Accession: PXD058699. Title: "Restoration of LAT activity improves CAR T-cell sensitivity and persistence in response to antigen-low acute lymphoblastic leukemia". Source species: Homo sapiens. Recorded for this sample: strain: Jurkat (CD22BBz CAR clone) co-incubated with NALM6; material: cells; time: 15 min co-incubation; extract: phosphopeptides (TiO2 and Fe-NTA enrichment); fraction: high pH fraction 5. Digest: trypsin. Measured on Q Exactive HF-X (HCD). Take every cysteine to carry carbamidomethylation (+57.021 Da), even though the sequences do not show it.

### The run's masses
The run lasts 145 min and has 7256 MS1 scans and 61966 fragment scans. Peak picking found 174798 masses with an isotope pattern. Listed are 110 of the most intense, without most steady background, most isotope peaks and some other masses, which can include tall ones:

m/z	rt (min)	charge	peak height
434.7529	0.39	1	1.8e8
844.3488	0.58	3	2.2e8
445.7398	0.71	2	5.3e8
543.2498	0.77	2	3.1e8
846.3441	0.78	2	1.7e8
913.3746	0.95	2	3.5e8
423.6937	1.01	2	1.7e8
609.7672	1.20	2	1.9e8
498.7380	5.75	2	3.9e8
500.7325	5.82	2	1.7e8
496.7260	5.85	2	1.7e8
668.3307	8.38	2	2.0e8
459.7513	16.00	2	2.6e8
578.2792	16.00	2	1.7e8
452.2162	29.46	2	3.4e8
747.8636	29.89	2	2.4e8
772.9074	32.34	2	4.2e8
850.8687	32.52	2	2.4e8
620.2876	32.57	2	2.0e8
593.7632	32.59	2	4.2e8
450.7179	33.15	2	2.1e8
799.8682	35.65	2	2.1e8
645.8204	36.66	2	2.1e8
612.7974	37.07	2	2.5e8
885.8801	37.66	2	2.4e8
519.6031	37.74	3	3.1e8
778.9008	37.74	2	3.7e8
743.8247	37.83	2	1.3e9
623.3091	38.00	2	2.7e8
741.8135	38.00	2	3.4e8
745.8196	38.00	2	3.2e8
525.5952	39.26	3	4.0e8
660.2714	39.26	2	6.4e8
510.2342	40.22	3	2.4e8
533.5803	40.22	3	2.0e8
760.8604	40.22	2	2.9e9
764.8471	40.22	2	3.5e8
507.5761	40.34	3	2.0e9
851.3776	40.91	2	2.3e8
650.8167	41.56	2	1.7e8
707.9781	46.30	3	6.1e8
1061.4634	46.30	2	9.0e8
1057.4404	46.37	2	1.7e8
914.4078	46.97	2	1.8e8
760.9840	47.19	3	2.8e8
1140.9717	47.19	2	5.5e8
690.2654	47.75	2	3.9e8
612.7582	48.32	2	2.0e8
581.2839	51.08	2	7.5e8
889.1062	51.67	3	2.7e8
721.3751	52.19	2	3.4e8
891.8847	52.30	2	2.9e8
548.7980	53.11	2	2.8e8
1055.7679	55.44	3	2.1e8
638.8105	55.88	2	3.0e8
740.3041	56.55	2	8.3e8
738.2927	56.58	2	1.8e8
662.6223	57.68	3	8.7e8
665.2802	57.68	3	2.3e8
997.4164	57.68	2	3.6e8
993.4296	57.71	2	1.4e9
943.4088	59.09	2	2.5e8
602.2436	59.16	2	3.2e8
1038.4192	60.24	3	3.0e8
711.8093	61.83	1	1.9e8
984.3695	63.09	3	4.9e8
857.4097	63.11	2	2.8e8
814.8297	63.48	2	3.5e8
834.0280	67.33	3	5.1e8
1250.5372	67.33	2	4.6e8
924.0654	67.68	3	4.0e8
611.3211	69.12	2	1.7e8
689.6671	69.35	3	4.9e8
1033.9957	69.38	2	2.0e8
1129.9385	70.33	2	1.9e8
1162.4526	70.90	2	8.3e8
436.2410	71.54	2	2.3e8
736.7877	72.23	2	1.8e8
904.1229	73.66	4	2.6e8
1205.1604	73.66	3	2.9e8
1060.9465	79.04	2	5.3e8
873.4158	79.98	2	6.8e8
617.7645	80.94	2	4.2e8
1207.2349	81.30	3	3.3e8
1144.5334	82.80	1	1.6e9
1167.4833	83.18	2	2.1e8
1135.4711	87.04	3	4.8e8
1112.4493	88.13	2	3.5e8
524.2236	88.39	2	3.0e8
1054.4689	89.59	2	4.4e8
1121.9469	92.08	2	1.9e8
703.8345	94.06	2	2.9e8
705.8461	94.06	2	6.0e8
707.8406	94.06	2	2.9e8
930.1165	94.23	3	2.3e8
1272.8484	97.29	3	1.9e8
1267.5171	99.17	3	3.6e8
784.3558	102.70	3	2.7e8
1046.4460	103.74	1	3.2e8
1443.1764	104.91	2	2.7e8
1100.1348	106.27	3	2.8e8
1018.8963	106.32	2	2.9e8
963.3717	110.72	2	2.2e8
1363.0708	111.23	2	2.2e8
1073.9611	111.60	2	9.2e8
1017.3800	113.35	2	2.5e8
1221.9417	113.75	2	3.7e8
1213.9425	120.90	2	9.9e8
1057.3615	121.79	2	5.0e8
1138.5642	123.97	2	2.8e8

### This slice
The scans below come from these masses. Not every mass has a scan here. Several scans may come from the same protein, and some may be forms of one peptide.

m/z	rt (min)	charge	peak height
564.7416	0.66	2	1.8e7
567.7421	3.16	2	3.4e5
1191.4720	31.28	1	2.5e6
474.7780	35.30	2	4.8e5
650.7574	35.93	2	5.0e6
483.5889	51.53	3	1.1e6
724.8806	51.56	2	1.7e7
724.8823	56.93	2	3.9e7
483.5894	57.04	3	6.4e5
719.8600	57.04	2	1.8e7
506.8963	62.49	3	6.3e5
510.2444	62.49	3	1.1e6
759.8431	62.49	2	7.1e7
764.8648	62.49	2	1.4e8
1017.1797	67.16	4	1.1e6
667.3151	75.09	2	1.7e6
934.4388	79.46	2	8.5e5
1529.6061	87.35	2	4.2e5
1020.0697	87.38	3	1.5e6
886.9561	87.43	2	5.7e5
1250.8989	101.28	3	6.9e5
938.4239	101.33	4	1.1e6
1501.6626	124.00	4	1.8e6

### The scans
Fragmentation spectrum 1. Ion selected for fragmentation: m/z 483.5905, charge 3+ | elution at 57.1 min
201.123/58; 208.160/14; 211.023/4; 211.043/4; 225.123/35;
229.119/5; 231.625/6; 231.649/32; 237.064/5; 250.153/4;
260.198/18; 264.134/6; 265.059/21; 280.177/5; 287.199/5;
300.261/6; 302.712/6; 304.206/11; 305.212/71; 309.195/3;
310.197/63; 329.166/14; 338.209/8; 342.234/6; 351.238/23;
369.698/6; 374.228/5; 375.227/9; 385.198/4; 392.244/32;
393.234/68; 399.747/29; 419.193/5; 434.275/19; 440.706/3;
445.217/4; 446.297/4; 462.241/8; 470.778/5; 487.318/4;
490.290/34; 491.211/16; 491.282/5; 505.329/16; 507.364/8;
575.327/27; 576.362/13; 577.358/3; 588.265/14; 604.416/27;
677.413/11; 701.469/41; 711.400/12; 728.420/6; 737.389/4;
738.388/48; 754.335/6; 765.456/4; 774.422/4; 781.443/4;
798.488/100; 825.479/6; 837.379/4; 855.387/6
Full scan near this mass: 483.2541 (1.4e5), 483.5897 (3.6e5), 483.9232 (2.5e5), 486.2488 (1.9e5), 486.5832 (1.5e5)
Identified fragments: 208.160 [y2], 305.212 [y3], 392.244 [y4], 505.329 [y5], 576.362 [y6], 677.413 [y7], 310.197 [b2], 491.211 [b3], 588.265 [b4], 287.199 [y3-H2O], 487.318 [y5-H2O], 280.177 [y6-NH3(2+)], 470.778 [y10-H2O(2+)], 393.234 [b3-H3PO4], 490.290 [b4-H3PO4], 754.335 [b6-H2O], 855.387 [b7-H2O]
Putative peptide: R[Label:13C(6)]FT[Phospho]PPSTALSPGK[Label:2H(4)]
Reliability: near certain
Source protein: Runt-related transcription factor 1 (RUNX1, Q01196)

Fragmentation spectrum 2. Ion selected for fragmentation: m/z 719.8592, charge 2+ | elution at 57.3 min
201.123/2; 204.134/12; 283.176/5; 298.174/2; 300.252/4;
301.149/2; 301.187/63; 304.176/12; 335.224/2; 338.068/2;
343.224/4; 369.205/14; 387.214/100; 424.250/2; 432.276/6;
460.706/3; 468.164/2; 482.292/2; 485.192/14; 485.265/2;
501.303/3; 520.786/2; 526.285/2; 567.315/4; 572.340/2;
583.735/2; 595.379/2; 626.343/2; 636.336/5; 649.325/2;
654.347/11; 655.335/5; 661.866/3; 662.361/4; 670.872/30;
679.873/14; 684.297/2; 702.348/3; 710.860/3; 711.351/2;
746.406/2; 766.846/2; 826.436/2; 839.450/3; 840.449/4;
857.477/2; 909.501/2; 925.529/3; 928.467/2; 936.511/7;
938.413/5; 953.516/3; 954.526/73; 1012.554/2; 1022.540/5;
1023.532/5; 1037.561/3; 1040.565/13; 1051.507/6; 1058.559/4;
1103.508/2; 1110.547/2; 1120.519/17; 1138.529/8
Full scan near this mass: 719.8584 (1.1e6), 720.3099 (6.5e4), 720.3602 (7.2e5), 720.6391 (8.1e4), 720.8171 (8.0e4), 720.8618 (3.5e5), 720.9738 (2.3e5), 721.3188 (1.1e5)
Identified fragments: 204.134 [y2], 301.187 [y3], 501.303 [y5], 572.340 [y6], 857.477 [y9], 954.526 [y10], 304.176 [b2], 485.192 [b3], 938.413 [b8], 1051.507 [b9], 1138.529 [b10], 283.176 [y3-H2O], 936.511 [y10-H2O], 1037.561 [y11-H3PO4], 387.214 [b3-H3PO4], 468.164 [b3-NH3], 460.706 [b8-H2O(2+)], 953.516 [b9-H3PO4], 1120.519 [b10-H2O], 670.872 [p-H3PO4(2+)], 710.860 [p-H2O(2+)], 711.351 [p-NH3(2+)], 201.123 [LS internal], 298.174 [LSP internal], 567.315 [PPSTAL internal]
Putative peptide: RFT[Phospho]PPSTALSPGK
Reliability: near certain
Source protein: Runt-related transcription factor 1 (RUNX1, Q01196)

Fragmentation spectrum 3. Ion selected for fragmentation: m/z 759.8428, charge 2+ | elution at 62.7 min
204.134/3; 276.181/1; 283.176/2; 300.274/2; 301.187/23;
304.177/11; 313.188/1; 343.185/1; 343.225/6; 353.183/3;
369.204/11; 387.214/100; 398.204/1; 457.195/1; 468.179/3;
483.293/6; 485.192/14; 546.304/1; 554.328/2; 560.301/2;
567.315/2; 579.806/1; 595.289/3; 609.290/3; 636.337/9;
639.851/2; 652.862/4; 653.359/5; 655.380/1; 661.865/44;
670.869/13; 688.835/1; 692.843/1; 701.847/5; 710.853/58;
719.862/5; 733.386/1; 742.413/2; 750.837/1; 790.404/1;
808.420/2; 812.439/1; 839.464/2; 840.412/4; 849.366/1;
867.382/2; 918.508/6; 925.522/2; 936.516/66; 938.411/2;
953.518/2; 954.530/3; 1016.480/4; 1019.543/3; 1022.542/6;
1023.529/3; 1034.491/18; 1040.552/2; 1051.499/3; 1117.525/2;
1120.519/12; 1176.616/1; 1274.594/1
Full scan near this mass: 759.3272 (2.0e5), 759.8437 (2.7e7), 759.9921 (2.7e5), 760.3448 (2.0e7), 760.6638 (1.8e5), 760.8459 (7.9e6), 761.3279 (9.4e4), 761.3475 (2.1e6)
Relative to scan 2, this peptide measures about 79.97 Da heavier. Shared peaks include that scan's b2, b3, b8, b9, y2 and y3. Shifted by that mass: scan 2's y10 to 1034.491.
Identified fragments: 204.134 [y2], 301.187 [y3], 1034.491 [y10], 304.177 [b2], 485.192 [b3], 867.382 [b7], 938.411 [b8], 1051.499 [b9], 283.176 [y3-H2O], 483.293 [y5-H3PO4], 554.328 [y6-H3PO4], 655.380 [y7-H3PO4], 742.413 [y8-H3PO4], 839.464 [y9-H3PO4], 936.516 [y10-H3PO4], 1016.480 [y10-H2O], 1117.525 [y11-H3PO4], 387.214 [b3-H3PO4], 849.366 [b7-H2O], 953.518 [b9-H3PO4], 1120.519 [b10-H3PO4], 609.290 [b11-H3PO4(2+)], 1274.594 [b12-H3PO4], 276.181 [a2], 457.195 [a3], 710.853 [p-H3PO4(2+)], 750.837 [p-H2O(2+)], 567.315 [PPSTAL internal]
Putative peptide: RFT[Phospho]PPSTALS[Phospho]PGK
Reliability: near certain
Source protein: Runt-related transcription factor 1 (RUNX1, Q01196)

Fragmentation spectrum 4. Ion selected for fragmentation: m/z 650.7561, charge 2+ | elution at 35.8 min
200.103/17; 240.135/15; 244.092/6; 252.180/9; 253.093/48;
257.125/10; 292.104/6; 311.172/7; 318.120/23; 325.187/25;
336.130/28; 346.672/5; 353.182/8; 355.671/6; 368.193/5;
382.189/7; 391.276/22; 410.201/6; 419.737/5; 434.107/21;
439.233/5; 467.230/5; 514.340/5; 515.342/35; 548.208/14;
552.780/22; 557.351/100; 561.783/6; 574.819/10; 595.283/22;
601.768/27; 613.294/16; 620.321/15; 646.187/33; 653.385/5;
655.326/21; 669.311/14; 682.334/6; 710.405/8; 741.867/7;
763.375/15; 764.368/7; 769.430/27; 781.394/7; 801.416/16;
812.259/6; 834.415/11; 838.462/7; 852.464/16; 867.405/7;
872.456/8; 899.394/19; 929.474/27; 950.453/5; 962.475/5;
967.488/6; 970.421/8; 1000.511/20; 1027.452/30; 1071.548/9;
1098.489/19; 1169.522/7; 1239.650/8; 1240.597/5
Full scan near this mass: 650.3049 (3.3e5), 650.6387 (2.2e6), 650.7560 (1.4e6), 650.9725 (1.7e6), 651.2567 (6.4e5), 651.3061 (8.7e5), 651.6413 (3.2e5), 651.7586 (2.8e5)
Identified fragments: 391.276 [y3], 655.326 [y5], 867.405 [y7], 253.093 [b2], 434.107 [b3], 646.187 [b5], 557.351 [y5-H3PO4], 769.430 [y7-H3PO4], 336.130 [b3-H3PO4], 548.208 [b5-H3PO4], 812.259 [b7-H3PO4], 601.768 [p-H3PO4(2+)]
Putative peptide: HDT[Phospho]PDPS[Phospho]PLR[Label:13C(6)]
Reliability: toss-up
Source protein: BUD13 homolog (BUD13, Q9BRD0), if the peptide is right

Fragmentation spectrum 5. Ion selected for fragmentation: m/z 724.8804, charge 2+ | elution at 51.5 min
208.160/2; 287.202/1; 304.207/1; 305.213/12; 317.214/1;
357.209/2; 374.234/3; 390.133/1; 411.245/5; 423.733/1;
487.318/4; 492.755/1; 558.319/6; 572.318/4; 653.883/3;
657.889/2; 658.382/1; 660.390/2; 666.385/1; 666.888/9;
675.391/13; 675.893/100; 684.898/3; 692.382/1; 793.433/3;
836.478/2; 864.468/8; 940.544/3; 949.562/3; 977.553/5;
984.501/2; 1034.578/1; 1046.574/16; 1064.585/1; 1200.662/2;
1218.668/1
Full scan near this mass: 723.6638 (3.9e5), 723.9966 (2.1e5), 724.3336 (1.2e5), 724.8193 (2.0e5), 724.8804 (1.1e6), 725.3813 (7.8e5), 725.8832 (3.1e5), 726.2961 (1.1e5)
Identified fragments: 208.160 [y2], 305.213 [y3], 411.245 [b3], 692.382 [b6], 793.433 [b7], 864.468 [b8], 977.553 [b9], 287.202 [y3-H2O], 374.234 [y4-H3PO4], 487.318 [y5-H3PO4], 940.544 [y10-H3PO4], 423.733 [b8-H2O(2+)], 1046.574 [b10-H3PO4], 572.318 [b11-H3PO4(2+)], 836.478 [a8], 949.562 [a9], 675.893 [p-H3PO4(2+)]
Putative peptide: R[Label:13C(6)]FTPPSTALS[Phospho]PGK[Label:2H(4)]
Reliability: near certain
Source protein: Runt-related transcription factor 1 (RUNX1, Q01196)

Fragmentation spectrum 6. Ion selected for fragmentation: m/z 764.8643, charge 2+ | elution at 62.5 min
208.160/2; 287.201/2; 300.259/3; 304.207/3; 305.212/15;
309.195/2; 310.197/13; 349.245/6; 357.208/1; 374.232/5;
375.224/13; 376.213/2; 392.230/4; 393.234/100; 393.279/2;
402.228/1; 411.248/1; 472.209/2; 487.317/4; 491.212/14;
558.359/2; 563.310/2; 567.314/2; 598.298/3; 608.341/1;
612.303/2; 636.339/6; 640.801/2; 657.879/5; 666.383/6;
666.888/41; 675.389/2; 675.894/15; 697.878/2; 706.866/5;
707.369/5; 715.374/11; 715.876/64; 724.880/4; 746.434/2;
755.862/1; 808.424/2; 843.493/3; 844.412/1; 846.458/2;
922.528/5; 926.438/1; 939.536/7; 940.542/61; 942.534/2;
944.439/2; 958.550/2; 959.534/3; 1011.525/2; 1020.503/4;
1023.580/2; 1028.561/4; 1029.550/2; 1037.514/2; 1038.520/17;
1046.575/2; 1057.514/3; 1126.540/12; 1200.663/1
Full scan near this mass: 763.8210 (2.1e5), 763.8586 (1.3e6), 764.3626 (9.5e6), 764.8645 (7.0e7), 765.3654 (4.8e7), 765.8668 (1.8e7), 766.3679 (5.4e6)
Compared with scan 1, this peptide measures about 79.96 Da heavier. Shared peaks include that scan's b2, b3, y2 and y3. Moved by the same mass: that scan's y4 to 472.209.
Identified fragments: 208.160 [y2], 305.212 [y3], 472.209 [y4], 844.412 [y8], 1038.520 [y10], 310.197 [b2], 491.212 [b3], 944.439 [b8], 1057.514 [b9], 287.201 [y3-H2O], 374.232 [y4-H3PO4], 487.317 [y5-H3PO4], 558.359 [y6-H3PO4], 746.434 [y8-H3PO4], 843.493 [y9-H3PO4], 940.542 [y10-H3PO4], 1020.503 [y10-H2O], 393.234 [b3-H3PO4], 846.458 [b8-H3PO4], 959.534 [b9-H3PO4], 1126.540 [b10-H3PO4], 612.303 [b11-H3PO4(2+)], 715.876 [p-H3PO4(2+)], 755.862 [p-H2O(2+)], 567.314 [PPSTAL internal]
Putative peptide: R[Label:13C(6)]FT[Phospho]PPSTALS[Phospho]PGK[Label:2H(4)]
Reliability: near certain
Source protein: Runt-related transcription factor 1 (RUNX1, Q01196)

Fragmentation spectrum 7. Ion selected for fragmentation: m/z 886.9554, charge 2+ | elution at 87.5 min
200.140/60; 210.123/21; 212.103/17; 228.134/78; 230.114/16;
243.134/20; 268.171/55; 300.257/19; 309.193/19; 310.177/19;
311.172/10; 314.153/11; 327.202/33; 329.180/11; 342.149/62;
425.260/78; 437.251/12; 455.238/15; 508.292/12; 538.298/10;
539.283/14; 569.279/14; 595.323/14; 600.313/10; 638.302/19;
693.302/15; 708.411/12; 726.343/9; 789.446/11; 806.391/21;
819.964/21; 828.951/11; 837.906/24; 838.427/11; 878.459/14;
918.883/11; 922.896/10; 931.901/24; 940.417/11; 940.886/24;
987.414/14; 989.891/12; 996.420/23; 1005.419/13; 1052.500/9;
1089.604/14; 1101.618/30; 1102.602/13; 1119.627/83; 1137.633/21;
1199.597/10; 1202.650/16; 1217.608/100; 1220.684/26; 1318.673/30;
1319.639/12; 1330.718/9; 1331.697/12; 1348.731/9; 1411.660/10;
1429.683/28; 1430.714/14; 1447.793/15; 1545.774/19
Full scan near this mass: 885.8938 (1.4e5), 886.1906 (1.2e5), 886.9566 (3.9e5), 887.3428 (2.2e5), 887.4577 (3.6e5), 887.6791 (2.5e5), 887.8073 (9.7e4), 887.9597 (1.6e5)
Identified fragments: 425.260 [y3], 693.302 [y5], 806.391 [y6], 1217.608 [y10], 1545.774 [y13], 228.134 [b2], 327.202 [b3], 508.292 [y4-H3PO4], 595.323 [y5-H3PO4], 708.411 [y6-H3PO4], 1119.627 [y10-H3PO4], 1199.597 [y10-H2O], 1220.684 [y11-H3PO4], 1348.731 [y12-H3PO4], 1429.683 [y12-NH3], 1447.793 [y13-H3PO4], 210.123 [b2-H2O], 309.193 [b3-H2O], 310.177 [b3-NH3], 437.251 [b4-H2O], 538.298 [b5-H2O], 539.283 [b5-NH3], 200.140 [a2], 212.103 [PN internal], 230.114 [QT internal], 311.172 [VQT-H2O internal], 329.180 [VQT internal]
Putative peptide: QVVQTPNTVLST[Phospho]PFR[Label:13C(6)]
Reliability: very likely
Not ruled out: QVVQTPNTVLS[Phospho]TPFR[Label:13C(6)] (long shot)
Same sequence; the site is what is uncertain.
Source protein: Cell division cycle 5-like protein (CDC5L, Q99459)

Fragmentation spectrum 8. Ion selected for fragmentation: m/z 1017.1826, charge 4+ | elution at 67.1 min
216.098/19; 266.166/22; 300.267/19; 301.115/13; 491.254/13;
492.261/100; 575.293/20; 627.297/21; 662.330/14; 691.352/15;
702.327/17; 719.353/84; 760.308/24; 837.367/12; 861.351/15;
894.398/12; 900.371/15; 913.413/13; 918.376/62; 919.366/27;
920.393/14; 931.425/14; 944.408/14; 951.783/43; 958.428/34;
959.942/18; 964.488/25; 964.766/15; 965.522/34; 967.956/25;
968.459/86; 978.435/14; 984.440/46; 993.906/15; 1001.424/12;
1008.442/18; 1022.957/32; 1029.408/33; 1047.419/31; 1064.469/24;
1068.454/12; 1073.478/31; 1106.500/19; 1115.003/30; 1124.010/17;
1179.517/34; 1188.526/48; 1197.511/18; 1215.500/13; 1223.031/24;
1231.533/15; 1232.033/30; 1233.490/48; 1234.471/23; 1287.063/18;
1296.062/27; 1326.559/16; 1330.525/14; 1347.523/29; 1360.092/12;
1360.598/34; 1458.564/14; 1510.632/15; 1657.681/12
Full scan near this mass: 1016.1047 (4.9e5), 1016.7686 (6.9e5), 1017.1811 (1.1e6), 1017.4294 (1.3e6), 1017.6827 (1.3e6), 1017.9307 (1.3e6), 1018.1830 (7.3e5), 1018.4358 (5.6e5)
Identified fragments: 266.166 [y2], 492.261 [y4], 760.308 [y6], 861.351 [y7], 918.376 [y8], 1047.419 [y9], 1233.490 [y11], 1347.523 [y12], 719.353 [b6], 837.367 [b14(2+)], 958.428 [b16(2+)], 1022.957 [b17(2+)], 1073.478 [b18(2+)], 1124.010 [b19(2+)], 1188.526 [b20(2+)], 1232.033 [b21(2+)], 1296.062 [b22(2+)], 1360.092 [b23(2+)], 575.293 [y5-H3PO4], 662.330 [y6-H3PO4], 900.371 [y8-H2O], 1029.408 [y9-H2O], 1330.525 [y12-NH3], 1458.564 [y13-NH3], 702.327 [b6-NH3], 1064.469 [b18-H2O(2+)], 1115.003 [b19-H2O(2+)], 1179.517 [b20-H2O(2+)], 1223.031 [b21-H2O(2+)], 1287.063 [b22-H2O(2+)], 691.352 [a6], 216.098 [SQ internal], 301.115 [NGE internal], 1360.598 [b23(2+) isotope]
Putative peptide: K[Label:2H(4)]DDENIPMETEETHLEETTESQQNGEEGTST[Phospho]PEDK[Label:2H(4)]
Reliability: very likely
Not ruled out: K[Label:2H(4)]DDENIPMETEETHLEETTESQQNGEEGTS[Phospho]TPEDK[Label:2H(4)] (long shot)
Same sequence; the site is what is uncertain.
Source protein: SWI/SNF-related matrix-associated actin-dependent regulator of chromatin subfamily E member 1 (SMARCE1, Q969G3)

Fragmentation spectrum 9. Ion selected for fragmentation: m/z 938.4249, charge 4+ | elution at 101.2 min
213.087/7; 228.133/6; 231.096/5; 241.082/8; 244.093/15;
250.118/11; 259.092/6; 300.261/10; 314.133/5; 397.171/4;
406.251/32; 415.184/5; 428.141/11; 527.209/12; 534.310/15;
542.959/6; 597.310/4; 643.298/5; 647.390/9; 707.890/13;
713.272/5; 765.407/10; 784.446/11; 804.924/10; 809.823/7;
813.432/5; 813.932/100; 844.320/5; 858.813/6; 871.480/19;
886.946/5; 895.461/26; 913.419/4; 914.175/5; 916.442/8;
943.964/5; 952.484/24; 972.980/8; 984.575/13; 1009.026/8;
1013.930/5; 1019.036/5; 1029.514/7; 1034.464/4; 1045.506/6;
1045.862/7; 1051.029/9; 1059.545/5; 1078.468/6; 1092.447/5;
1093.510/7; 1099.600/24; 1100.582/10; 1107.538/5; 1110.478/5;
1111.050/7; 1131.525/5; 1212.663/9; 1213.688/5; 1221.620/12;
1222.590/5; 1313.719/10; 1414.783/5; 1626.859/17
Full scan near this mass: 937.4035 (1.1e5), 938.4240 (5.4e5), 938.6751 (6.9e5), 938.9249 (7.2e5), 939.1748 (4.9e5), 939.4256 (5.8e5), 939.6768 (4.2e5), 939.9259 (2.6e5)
Identified fragments: 406.251 [y3], 534.310 [y4], 647.390 [y5], 784.446 [y6], 871.480 [y7], 984.575 [y8], 1099.600 [y9], 1212.663 [y10], 1313.719 [y11], 1414.783 [y12], 707.890 [y12(2+)], 765.407 [y13(2+)], 1626.859 [y14], 813.932 [y14(2+)], 542.959 [y14(3+)], 895.461 [y15(2+)], 597.310 [y15(3+)], 952.484 [y16(2+)], 1009.026 [y17(2+)], 1059.545 [y18(2+)], 1131.525 [y29(3+)], 244.093 [b2], 804.924 [y14-H2O(2+)], 886.946 [y15-NH3(2+)], 943.964 [y16-NH3(2+)], 1051.029 [y18-NH3(2+)], 428.141 [b4-H3PO4], 527.209 [b5-H3PO4], 713.272 [b7-H3PO4], 844.320 [b8-H3PO4], 858.813 [b15-H2O(2+)], 1013.930 [b18-H3PO4(2+)], 213.087 [PD internal], 228.133 [LN internal], 231.096 [ET internal], 241.082 [EE-H2O internal], 259.092 [EE internal], 314.133 [PDT internal], 415.184 [PDTT internal], 643.298 [PDTTID internal]
Putative peptide: DQDS[Phospho]VGEMK[Label:2H(4)]DEGEETLNYPDTTIDLSHLQPQR[Label:13C(6)]
Reliability: near certain
Source protein: Ribosome quality control complex subunit NEMF (NEMF, O60524)

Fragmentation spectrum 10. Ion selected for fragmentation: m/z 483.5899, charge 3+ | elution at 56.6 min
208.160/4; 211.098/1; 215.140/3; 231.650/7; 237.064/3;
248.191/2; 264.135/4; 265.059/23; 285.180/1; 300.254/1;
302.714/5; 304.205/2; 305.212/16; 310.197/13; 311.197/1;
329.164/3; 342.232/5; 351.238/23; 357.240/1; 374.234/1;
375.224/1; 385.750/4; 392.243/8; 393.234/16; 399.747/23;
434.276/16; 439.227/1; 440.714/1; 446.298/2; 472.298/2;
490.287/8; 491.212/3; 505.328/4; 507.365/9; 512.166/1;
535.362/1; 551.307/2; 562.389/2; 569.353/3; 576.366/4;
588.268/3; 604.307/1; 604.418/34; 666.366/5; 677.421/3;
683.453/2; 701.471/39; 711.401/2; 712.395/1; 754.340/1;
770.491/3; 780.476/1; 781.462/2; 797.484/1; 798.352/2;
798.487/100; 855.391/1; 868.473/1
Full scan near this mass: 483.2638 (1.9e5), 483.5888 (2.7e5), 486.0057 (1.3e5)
The same precursor as scan 1 and at about the same time. The peaks in common include scan 1's b3, b4, y2, y3, y4, y5, y6 and y7.
Identified fragments: 208.160 [y2], 305.212 [y3], 392.243 [y4], 505.328 [y5], 576.366 [y6], 677.421 [y7], 310.197 [b2], 491.212 [b3], 588.268 [b4], 374.234 [y4-H2O], 393.234 [b3-H3PO4], 490.287 [b4-H3PO4], 754.340 [b6-H2O], 855.391 [b7-H2O]
Putative peptide: R[Label:13C(6)]FT[Phospho]PPSTALSPGK[Label:2H(4)]
Reliability: near certain
Source protein: Runt-related transcription factor 1 (RUNX1, Q01196)

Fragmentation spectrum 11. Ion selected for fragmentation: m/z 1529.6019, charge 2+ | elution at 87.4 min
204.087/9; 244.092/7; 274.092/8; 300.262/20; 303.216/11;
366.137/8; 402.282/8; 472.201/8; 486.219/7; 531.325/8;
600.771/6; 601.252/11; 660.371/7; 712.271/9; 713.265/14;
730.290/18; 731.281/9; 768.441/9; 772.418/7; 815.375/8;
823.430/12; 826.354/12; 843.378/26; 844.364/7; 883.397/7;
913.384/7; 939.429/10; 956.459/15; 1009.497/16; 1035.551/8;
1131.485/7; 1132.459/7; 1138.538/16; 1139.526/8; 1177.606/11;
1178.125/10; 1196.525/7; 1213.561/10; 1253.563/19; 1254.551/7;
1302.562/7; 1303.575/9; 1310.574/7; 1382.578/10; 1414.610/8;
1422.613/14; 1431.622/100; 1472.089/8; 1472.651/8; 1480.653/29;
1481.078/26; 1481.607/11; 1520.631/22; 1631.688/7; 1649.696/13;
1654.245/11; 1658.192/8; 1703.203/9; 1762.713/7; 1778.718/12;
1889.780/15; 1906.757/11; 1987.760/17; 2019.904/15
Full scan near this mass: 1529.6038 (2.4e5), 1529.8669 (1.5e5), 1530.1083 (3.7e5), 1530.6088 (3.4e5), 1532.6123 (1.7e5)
Identified fragments: 303.216 [y2], 402.282 [y3], 531.325 [y4], 660.371 [y5], 823.430 [y6], 1009.497 [y8], 1138.538 [y9], 1253.563 [y10], 1472.089 [y23(2+)], 472.201 [b4], 601.252 [b5], 730.290 [b6], 843.378 [b7], 956.459 [b8], 1213.561 [b10], 713.265 [b6-NH3], 826.354 [b7-NH3], 939.429 [b8-NH3], 1196.525 [b10-NH3], 815.375 [a7], 486.219 [ELNE internal]
Putative peptide: DELNEELIQEES[Phospho]S[Phospho]EDEGEYEEVRK
Reliability: near certain
Source protein: Ribosome quality control complex subunit NEMF (NEMF, O60524)

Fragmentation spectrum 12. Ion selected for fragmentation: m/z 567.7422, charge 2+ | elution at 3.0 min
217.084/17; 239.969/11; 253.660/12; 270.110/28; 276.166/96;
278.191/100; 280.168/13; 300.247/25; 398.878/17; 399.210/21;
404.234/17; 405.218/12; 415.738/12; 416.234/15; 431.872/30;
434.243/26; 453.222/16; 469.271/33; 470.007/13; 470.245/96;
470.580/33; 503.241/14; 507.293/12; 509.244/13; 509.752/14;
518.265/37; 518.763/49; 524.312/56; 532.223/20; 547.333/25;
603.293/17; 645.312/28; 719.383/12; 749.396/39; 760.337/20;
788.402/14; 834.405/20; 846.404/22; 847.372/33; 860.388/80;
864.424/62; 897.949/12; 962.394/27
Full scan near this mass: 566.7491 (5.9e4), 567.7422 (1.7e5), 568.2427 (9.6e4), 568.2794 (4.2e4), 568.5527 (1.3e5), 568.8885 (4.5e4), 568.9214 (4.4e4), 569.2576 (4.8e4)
Identified fragments: 278.191 [y2], 532.223 [y4], 645.312 [y5], 760.337 [y6], 847.372 [y7], 962.394 [y8], 434.243 [y4-H3PO4], 547.333 [y5-H3PO4], 749.396 [y7-H3PO4], 864.424 [y8-H3PO4], 270.110 [b3-H2O], 518.763 [p-H3PO4(2+)]
Putative peptide: ATDSDLSS[Phospho]PR[Label:13C(6)]
Reliability: very likely
Not ruled out: ATDSDLS[Phospho]SPR[Label:13C(6)] (long shot)
Same sequence; the site is what is uncertain.
Source protein: BUD13 homolog (BUD13, Q9BRD0)

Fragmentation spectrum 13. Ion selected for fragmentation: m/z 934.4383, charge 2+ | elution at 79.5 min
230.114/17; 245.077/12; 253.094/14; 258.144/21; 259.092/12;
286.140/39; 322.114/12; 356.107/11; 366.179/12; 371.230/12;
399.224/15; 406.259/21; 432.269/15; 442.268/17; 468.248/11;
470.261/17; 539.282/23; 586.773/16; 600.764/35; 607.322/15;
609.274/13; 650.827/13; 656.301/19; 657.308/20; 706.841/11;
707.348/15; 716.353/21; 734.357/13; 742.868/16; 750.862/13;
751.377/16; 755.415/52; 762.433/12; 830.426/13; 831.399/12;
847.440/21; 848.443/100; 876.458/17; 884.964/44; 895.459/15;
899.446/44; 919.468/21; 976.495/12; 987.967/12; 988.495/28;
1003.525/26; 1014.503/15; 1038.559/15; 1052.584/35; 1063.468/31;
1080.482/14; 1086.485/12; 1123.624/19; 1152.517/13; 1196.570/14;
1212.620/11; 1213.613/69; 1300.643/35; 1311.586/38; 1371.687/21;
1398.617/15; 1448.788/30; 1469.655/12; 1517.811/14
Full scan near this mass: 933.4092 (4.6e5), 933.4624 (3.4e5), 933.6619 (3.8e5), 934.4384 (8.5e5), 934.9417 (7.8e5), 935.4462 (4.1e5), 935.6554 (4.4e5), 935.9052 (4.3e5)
Identified fragments: 1052.584 [y9], 1123.624 [y10], 1448.788 [y13], 253.094 [b2], 1517.811 [y14-H3PO4], 322.114 [b3-H3PO4]
Putative peptide: HDS[Phospho]PDLAPNVTYSLPR[Label:13C(6)]
Reliability: toss-up
Source protein: BUD13 homolog (BUD13, Q9BRD0), if the peptide is right

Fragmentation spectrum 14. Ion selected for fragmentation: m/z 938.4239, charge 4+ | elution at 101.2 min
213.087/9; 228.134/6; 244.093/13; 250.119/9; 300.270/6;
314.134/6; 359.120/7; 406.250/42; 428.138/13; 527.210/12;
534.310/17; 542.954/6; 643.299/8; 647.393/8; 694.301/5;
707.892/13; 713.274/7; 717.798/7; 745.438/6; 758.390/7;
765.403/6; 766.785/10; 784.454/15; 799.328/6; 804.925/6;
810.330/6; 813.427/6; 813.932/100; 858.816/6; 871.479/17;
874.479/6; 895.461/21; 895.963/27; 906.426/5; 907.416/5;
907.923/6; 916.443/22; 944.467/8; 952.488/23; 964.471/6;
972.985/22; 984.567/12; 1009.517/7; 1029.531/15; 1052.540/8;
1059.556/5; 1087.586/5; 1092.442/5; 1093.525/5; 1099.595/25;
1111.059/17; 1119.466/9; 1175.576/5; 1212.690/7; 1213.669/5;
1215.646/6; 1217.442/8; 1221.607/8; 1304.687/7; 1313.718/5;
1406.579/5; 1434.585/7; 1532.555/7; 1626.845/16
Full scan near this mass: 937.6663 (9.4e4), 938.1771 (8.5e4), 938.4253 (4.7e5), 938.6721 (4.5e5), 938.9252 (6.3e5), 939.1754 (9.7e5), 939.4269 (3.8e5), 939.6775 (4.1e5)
Same precursor as scan 9 and at about the same time. Shared peaks include that scan's y12(2+), y13(2+), y14, y14(2+), y14(3+), y15(2+), y16(2+) and y18(2+).
Identified fragments: 406.250 [y3], 534.310 [y4], 647.393 [y5], 784.454 [y6], 871.479 [y7], 984.567 [y8], 1099.595 [y9], 1212.690 [y10], 1313.718 [y11], 707.892 [y12(2+)], 765.403 [y13(2+)], 1626.845 [y14], 813.932 [y14(2+)], 542.954 [y14(3+)], 895.461 [y15(2+)], 952.488 [y16(2+)], 1059.556 [y18(2+)], 244.093 [b2], 359.120 [b3], 804.925 [y14-H2O(2+)], 428.138 [b4-H3PO4], 527.210 [b5-H3PO4], 713.274 [b7-H3PO4], 1406.579 [b13-H3PO4], 858.816 [b15-H2O(2+)], 213.087 [PD internal], 228.134 [LN internal], 314.134 [PDT internal], 895.963 [y15(2+) isotope]
Putative peptide: DQDS[Phospho]VGEMK[Label:2H(4)]DEGEETLNYPDTTIDLSHLQPQR[Label:13C(6)]
Reliability: very likely
Source protein: Ribosome quality control complex subunit NEMF (NEMF, O60524)

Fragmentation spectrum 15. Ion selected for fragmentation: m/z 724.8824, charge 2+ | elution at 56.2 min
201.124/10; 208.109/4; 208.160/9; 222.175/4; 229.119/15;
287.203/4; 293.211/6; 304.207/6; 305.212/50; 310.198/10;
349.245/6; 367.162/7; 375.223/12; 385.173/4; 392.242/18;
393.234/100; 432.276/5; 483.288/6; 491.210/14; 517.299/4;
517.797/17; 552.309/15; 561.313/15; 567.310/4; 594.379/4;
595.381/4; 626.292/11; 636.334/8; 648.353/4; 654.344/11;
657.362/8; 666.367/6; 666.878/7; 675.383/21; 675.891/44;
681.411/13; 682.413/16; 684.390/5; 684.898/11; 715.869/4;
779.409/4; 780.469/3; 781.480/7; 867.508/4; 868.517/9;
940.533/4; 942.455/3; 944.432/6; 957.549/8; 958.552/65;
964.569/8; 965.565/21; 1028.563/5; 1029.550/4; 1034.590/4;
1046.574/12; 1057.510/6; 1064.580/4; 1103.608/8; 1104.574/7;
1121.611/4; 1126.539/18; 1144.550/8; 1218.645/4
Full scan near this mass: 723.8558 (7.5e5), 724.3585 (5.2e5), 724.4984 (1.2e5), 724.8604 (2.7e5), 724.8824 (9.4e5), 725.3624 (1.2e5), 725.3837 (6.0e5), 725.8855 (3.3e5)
The same neutral mass as scan 1, in a different charge state. The peaks in common include scan 1's b2, b3, y2, y3 and y4.
Identified fragments: 208.160 [y2], 305.212 [y3], 392.242 [y4], 958.552 [y10], 310.198 [b2], 491.210 [b3], 944.432 [b8], 1057.510 [b9], 1144.550 [b10], 287.203 [y3-H2O], 940.533 [y10-H2O], 393.234 [b3-H3PO4], 1046.574 [b10-H3PO4], 1126.539 [b10-H2O], 675.891 [p-H3PO4(2+)], 715.869 [p-H2O(2+)], 201.124 [LS internal], 567.310 [PPSTAL internal]
Putative peptide: R[Label:13C(6)]FT[Phospho]PPSTALSPGK[Label:2H(4)]
Reliability: near certain
Source protein: Runt-related transcription factor 1 (RUNX1, Q01196)

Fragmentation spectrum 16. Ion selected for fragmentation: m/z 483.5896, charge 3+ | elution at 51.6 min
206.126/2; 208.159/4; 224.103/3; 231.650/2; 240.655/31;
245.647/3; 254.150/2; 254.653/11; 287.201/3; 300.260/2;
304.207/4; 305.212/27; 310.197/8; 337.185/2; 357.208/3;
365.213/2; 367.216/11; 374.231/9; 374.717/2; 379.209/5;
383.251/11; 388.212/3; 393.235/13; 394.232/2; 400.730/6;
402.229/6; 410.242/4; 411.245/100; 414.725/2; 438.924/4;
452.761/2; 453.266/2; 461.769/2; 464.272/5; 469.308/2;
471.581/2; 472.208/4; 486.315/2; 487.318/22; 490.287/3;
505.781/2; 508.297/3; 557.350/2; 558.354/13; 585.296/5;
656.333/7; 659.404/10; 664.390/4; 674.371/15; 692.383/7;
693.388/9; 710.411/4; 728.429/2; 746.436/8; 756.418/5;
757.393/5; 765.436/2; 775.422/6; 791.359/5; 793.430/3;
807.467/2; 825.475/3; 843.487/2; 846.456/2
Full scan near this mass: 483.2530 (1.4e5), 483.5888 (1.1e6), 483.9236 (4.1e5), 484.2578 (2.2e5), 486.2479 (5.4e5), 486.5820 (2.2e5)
The same neutral mass as scan 5, in a different charge state and at about the same time. Shared peaks include that scan's b3, b6, b7, y2 and y3.
Identified fragments: 208.159 [y2], 305.212 [y3], 472.208 [y4], 585.296 [y5], 656.333 [y6], 310.197 [b2], 411.245 [b3], 206.126 [b3(2+)], 508.297 [b4], 254.653 [b4(2+)], 692.383 [b6], 793.430 [b7], 287.201 [y3-H2O], 374.231 [y4-H3PO4], 487.318 [y5-H3PO4], 558.354 [y6-H3PO4], 659.404 [y7-H3PO4], 746.436 [y8-H3PO4], 843.487 [y9-H3PO4], 393.235 [b3-H2O], 490.287 [b4-H2O], 245.647 [b4-H2O(2+)], 674.371 [b6-H2O], 775.422 [b7-H2O], 388.212 [b7-H2O(2+)], 846.456 [b8-H2O], 383.251 [a3], 664.390 [a6], 765.436 [a7]
Putative peptide: R[Label:13C(6)]FTPPSTALS[Phospho]PGK[Label:2H(4)]
Reliability: near certain
Source protein: Runt-related transcription factor 1 (RUNX1, Q01196)

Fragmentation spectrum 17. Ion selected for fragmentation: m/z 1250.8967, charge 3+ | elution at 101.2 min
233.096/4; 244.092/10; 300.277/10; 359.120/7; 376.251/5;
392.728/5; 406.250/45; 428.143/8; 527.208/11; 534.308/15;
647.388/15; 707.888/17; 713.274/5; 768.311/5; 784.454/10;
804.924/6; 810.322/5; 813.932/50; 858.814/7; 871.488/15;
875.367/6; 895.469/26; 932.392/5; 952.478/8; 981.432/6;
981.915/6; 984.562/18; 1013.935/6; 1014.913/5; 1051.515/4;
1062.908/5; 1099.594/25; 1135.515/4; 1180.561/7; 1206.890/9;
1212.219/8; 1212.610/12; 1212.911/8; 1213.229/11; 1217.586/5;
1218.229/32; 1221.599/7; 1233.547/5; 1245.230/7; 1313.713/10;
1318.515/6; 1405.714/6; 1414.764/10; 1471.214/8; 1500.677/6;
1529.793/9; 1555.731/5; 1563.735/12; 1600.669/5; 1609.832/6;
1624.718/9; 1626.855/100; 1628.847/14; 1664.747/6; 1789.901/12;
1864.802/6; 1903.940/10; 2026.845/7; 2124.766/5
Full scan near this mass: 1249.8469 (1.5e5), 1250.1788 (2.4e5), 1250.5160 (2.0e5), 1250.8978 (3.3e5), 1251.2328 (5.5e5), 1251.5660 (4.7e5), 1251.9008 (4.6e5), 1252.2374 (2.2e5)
Same neutral mass as scan 14, in a different charge state and at about the same time. Shared peaks include scan 14's y8, y9, y11, y12(2+), y14, y14(2+), y15(2+) and y16(2+).
Identified fragments: 406.250 [y3], 534.308 [y4], 647.388 [y5], 784.454 [y6], 392.728 [y6(2+)], 871.488 [y7], 984.562 [y8], 1099.594 [y9], 1313.713 [y11], 1414.764 [y12], 707.888 [y12(2+)], 1529.793 [y13], 1626.855 [y14], 813.932 [y14(2+)], 1789.901 [y15], 895.469 [y15(2+)], 1903.940 [y16], 952.478 [y16(2+)], 1563.735 [y27(2+)], 244.092 [b2], 359.120 [b3], 1062.908 [b18(2+)], 1609.832 [y14-NH3], 804.924 [y14-H2O(2+)], 428.143 [b4-H3PO4], 527.208 [b5-H3PO4], 713.274 [b7-H3PO4], 768.311 [b14-H3PO4(2+)], 858.814 [b15-H2O(2+)], 875.367 [b16-H3PO4(2+)], 932.392 [b17-H3PO4(2+)], 2026.845 [b18-H3PO4], 1013.935 [b18-H3PO4(2+)], 1600.669 [b28-NH3(2+)], 1218.229 [p-H3PO4(3+)], 1245.230 [p-NH3(3+)]
Putative peptide: DQDS[Phospho]VGEMK[Label:2H(4)]DEGEETLNYPDTTIDLSHLQPQR[Label:13C(6)]
Reliability: near certain
Source protein: Ribosome quality control complex subunit NEMF (NEMF, O60524)

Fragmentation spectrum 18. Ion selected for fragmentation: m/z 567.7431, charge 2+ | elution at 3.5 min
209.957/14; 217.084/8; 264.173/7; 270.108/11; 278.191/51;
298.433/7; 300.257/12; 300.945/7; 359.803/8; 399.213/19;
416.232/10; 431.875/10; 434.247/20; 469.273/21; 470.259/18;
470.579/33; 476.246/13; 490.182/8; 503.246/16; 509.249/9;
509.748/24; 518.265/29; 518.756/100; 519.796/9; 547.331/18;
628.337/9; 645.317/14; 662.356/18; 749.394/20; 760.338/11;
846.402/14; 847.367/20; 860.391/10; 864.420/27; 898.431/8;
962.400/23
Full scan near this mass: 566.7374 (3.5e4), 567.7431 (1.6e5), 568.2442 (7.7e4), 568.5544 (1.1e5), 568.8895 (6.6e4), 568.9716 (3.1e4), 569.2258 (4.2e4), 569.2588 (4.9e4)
Same precursor as scan 12 and at about the same time. Recurring here: that scan's y2, y5, y6, y7 and y8.
Identified fragments: 278.191 [y2], 645.317 [y5], 760.338 [y6], 847.367 [y7], 962.400 [y8], 490.182 [b5], 434.247 [y4-H3PO4], 547.331 [y5-H3PO4], 662.356 [y6-H3PO4], 749.394 [y7-H3PO4], 864.420 [y8-H3PO4], 270.108 [b3-H2O], 518.756 [p-H3PO4(2+)], 217.084 [TD internal]
Putative peptide: ATDSDLSS[Phospho]PR[Label:13C(6)]
Reliability: very likely
Source protein: BUD13 homolog (BUD13, Q9BRD0)

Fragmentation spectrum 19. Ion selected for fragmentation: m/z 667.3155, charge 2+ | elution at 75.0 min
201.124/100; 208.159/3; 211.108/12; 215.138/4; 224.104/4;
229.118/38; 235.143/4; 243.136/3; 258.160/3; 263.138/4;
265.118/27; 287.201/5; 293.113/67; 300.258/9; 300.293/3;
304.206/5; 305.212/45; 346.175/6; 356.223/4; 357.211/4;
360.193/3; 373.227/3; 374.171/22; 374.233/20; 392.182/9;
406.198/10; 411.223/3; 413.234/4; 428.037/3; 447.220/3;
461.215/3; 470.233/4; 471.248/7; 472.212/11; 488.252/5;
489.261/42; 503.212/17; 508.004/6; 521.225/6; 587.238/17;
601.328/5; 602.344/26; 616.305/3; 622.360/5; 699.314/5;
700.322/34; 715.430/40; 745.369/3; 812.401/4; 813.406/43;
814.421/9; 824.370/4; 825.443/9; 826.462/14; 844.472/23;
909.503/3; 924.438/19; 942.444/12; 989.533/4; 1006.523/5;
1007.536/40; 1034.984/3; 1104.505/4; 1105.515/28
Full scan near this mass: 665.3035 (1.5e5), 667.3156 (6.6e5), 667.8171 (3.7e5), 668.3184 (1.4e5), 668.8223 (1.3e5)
Identified fragments: 208.159 [y2], 305.212 [y3], 472.212 [y4], 587.238 [y5], 700.322 [y6], 813.406 [y7], 942.444 [y8], 1105.515 [y9], 229.118 [b2], 392.182 [b3], 521.225 [b4], 287.201 [y3-H2O], 374.233 [y4-H3PO4], 489.261 [y5-H3PO4], 602.344 [y6-H3PO4], 715.430 [y7-H3PO4], 844.472 [y8-H3PO4], 924.438 [y8-H2O], 1007.536 [y9-H3PO4], 211.108 [b2-H2O], 374.171 [b3-H2O], 503.212 [b4-H2O], 201.124 [a2], 215.138 [EL-CO internal], 235.143 [VY-CO internal], 243.136 [EL internal], 263.138 [VY internal], 265.118 [YE-CO internal], 293.113 [YE internal], 406.198 [YEL internal], 471.248 [ELLD internal]
Putative peptide: EVYELLDS[Phospho]PGK[Label:2H(4)]
Reliability: near certain
Source protein: Bifunctional phosphoribosylaminoimidazole carboxylase/phosphoribosylaminoimidazole succinocarboxamide synthetase (PAICS, P22234)

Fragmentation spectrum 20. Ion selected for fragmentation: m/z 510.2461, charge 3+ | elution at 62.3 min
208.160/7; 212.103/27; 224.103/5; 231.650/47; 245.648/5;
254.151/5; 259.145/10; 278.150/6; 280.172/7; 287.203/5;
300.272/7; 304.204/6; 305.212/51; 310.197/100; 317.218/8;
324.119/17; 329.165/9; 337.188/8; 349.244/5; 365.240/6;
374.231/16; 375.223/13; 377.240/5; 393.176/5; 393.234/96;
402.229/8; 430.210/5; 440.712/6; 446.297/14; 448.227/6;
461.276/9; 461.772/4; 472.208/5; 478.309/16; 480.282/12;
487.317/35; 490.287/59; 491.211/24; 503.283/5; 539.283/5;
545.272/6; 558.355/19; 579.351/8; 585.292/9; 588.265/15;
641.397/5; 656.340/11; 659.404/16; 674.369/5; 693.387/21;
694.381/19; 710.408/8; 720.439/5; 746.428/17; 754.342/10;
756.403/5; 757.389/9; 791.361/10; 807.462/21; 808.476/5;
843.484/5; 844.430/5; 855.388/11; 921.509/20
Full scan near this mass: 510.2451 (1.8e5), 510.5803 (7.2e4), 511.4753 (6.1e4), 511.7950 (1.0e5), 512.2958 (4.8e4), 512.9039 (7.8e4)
The same neutral mass as scan 6, at another charge and at about the same time. Recurring here: that scan's b2, b3, y2, y3 and y4.
Identified fragments: 208.160 [y2], 305.212 [y3], 472.208 [y4], 585.292 [y5], 656.340 [y6], 757.389 [y7], 310.197 [b2], 491.211 [b3], 588.265 [b4], 287.203 [y3-H2O], 374.231 [y4-H3PO4], 487.317 [y5-H3PO4], 558.355 [y6-H3PO4], 659.404 [y7-H3PO4], 746.428 [y8-H3PO4], 843.484 [y9-H3PO4], 393.234 [b3-H3PO4], 490.287 [b4-H3PO4], 245.648 [b4-H3PO4(2+)], 674.369 [b6-H3PO4], 754.342 [b6-H2O], 855.388 [b7-H2O], 480.282 [b9-H3PO4(2+)]
Putative peptide: R[Label:13C(6)]FT[Phospho]PPSTALS[Phospho]PGK[Label:2H(4)]
Reliability: near certain
Source protein: Runt-related transcription factor 1 (RUNX1, Q01196)

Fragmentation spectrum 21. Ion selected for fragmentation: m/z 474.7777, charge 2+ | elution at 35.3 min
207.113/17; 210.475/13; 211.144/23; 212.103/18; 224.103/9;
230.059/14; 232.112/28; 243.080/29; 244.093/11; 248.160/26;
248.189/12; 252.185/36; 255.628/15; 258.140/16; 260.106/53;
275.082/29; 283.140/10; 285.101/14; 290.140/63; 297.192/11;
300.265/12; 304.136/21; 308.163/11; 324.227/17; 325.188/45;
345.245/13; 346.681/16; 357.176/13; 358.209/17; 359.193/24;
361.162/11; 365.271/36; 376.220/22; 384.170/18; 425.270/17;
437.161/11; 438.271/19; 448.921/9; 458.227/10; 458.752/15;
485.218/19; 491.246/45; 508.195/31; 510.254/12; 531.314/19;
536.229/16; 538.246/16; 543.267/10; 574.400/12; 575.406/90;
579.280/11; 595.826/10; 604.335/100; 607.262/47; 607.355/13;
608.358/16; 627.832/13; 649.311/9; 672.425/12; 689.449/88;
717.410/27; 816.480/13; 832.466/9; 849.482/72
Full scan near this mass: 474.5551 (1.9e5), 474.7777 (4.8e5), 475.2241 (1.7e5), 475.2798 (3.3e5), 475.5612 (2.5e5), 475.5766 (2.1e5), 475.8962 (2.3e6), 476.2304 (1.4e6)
Identified fragments: 252.185 [y2], 365.271 [y3], 575.406 [y5], 689.449 [y6], 849.482 [y7], 260.106 [b2], 672.425 [y6-NH3], 232.112 [a2], 324.227 [PII internal], 325.188 [NPI internal], 438.271 [NPII internal], 485.218 [CNPI internal]
Putative peptide: VCNPIITK[Label:2H(4)]
Reliability: near certain
Source protein: Heat shock cognate 71 kDa protein (HSPA8, P11142)

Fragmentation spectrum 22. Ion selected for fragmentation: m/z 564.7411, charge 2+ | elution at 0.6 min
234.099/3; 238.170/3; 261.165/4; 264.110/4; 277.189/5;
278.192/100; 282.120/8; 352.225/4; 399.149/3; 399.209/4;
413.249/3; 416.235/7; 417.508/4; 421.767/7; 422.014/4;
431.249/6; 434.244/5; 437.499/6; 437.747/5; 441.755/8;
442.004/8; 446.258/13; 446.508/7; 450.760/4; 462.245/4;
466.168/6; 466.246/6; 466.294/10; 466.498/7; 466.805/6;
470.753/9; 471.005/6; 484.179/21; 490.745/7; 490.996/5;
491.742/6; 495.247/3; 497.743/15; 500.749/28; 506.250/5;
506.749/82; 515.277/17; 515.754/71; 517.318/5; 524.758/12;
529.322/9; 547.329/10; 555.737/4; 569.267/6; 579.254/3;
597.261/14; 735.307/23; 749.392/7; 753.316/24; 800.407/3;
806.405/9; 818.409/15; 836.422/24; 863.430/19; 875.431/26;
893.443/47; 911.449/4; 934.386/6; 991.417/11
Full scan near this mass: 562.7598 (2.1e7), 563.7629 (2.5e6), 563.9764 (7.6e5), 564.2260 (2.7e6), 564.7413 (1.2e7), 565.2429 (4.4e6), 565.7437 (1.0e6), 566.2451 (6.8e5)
Identified fragments: 278.192 [y2], 991.417 [y9], 282.120 [b3], 484.179 [b5], 597.261 [b6], 261.165 [y2-NH3], 434.244 [y4-H3PO4], 547.329 [y5-H3PO4], 749.392 [y7-H3PO4], 836.422 [y8-H3PO4], 893.443 [y9-H3PO4], 264.110 [b3-H2O], 466.168 [b5-H2O], 579.254 [b6-H2O], 753.316 [b8-H3PO4], 569.267 [a6], 515.754 [p-H3PO4(2+)], 555.737 [p-H2O(2+)]
Putative peptide: HGSSDISS[Phospho]PR[Label:13C(6)]
Reliability: very likely
Source protein: BUD13 homolog (BUD13, Q9BRD0)

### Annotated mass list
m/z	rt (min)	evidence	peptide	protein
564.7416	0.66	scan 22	HGSSDISS[Phospho]PR[Label:13C(6)]	BUD13
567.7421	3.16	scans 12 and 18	ATDSDLSS[Phospho]PR[Label:13C(6)]	BUD13
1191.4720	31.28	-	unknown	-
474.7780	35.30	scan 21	VCNPIITK[Label:2H(4)]	HSPA8
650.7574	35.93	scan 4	HDT[Phospho]PDPS[Phospho]PLR[Label:13C(6)] (uncertain)	BUD13, if the peptide is right
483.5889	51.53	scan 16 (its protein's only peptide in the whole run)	R[Label:13C(6)]FTPPSTALS[Phospho]PGK[Label:2H(4)]	RUNX1 (rests on one peptide)
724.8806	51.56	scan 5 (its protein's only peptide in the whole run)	R[Label:13C(6)]FTPPSTALS[Phospho]PGK[Label:2H(4)]	RUNX1 (rests on one peptide)
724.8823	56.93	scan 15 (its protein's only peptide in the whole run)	R[Label:13C(6)]FT[Phospho]PPSTALSPGK[Label:2H(4)]	RUNX1 (rests on one peptide)
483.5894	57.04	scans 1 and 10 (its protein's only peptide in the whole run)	R[Label:13C(6)]FT[Phospho]PPSTALSPGK[Label:2H(4)]	RUNX1 (rests on one peptide)
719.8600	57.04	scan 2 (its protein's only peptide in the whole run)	RFT[Phospho]PPSTALSPGK	RUNX1 (rests on one peptide)
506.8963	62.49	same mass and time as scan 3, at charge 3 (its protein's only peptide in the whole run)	RFT[Phospho]PPSTALS[Phospho]PGK	RUNX1 (rests on one peptide)
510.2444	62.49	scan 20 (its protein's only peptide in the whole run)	R[Label:13C(6)]FT[Phospho]PPSTALS[Phospho]PGK[Label:2H(4)]	RUNX1 (rests on one peptide)
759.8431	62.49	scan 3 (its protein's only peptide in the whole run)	RFT[Phospho]PPSTALS[Phospho]PGK	RUNX1 (rests on one peptide)
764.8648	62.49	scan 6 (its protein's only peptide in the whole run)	R[Label:13C(6)]FT[Phospho]PPSTALS[Phospho]PGK[Label:2H(4)]	RUNX1 (rests on one peptide)
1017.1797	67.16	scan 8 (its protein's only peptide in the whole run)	K[Label:2H(4)]DDENIPMETEETHLEETTESQQNGEEGTST[Phospho]PEDK[Label:2H(4)] (site uncertain)	SMARCE1 (rests on one peptide)
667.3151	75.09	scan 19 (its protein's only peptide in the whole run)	EVYELLDS[Phospho]PGK[Label:2H(4)]	PAICS (rests on one peptide)
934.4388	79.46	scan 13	HDS[Phospho]PDLAPNVTYSLPR[Label:13C(6)] (uncertain)	BUD13, if the peptide is right
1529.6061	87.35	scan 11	DELNEELIQEES[Phospho]S[Phospho]EDEGEYEEVRK	NEMF
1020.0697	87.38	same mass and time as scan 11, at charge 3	DELNEELIQEES[Phospho]S[Phospho]EDEGEYEEVRK	NEMF
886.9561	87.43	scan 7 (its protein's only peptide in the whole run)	QVVQTPNTVLST[Phospho]PFR[Label:13C(6)] (site uncertain)	CDC5L (rests on one peptide)
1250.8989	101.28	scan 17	DQDS[Phospho]VGEMK[Label:2H(4)]DEGEETLNYPDTTIDLSHLQPQR[Label:13C(6)]	NEMF
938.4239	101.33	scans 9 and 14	DQDS[Phospho]VGEMK[Label:2H(4)]DEGEETLNYPDTTIDLSHLQPQR[Label:13C(6)]	NEMF
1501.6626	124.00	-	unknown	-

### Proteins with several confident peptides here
- Scans 9, 11, 14 and 17: 2 peptides of Ribosome quality control complex subunit NEMF (NEMF, O60524). These scans cover residues 736-791 of its 1076 residues.
- Scans 12, 18 and 22: 2 peptides of BUD13 homolog (BUD13, Q9BRD0). These scans cover residues 233-242 and 351-360 of its 619 residues. Scans 4 and 13 may belong here too.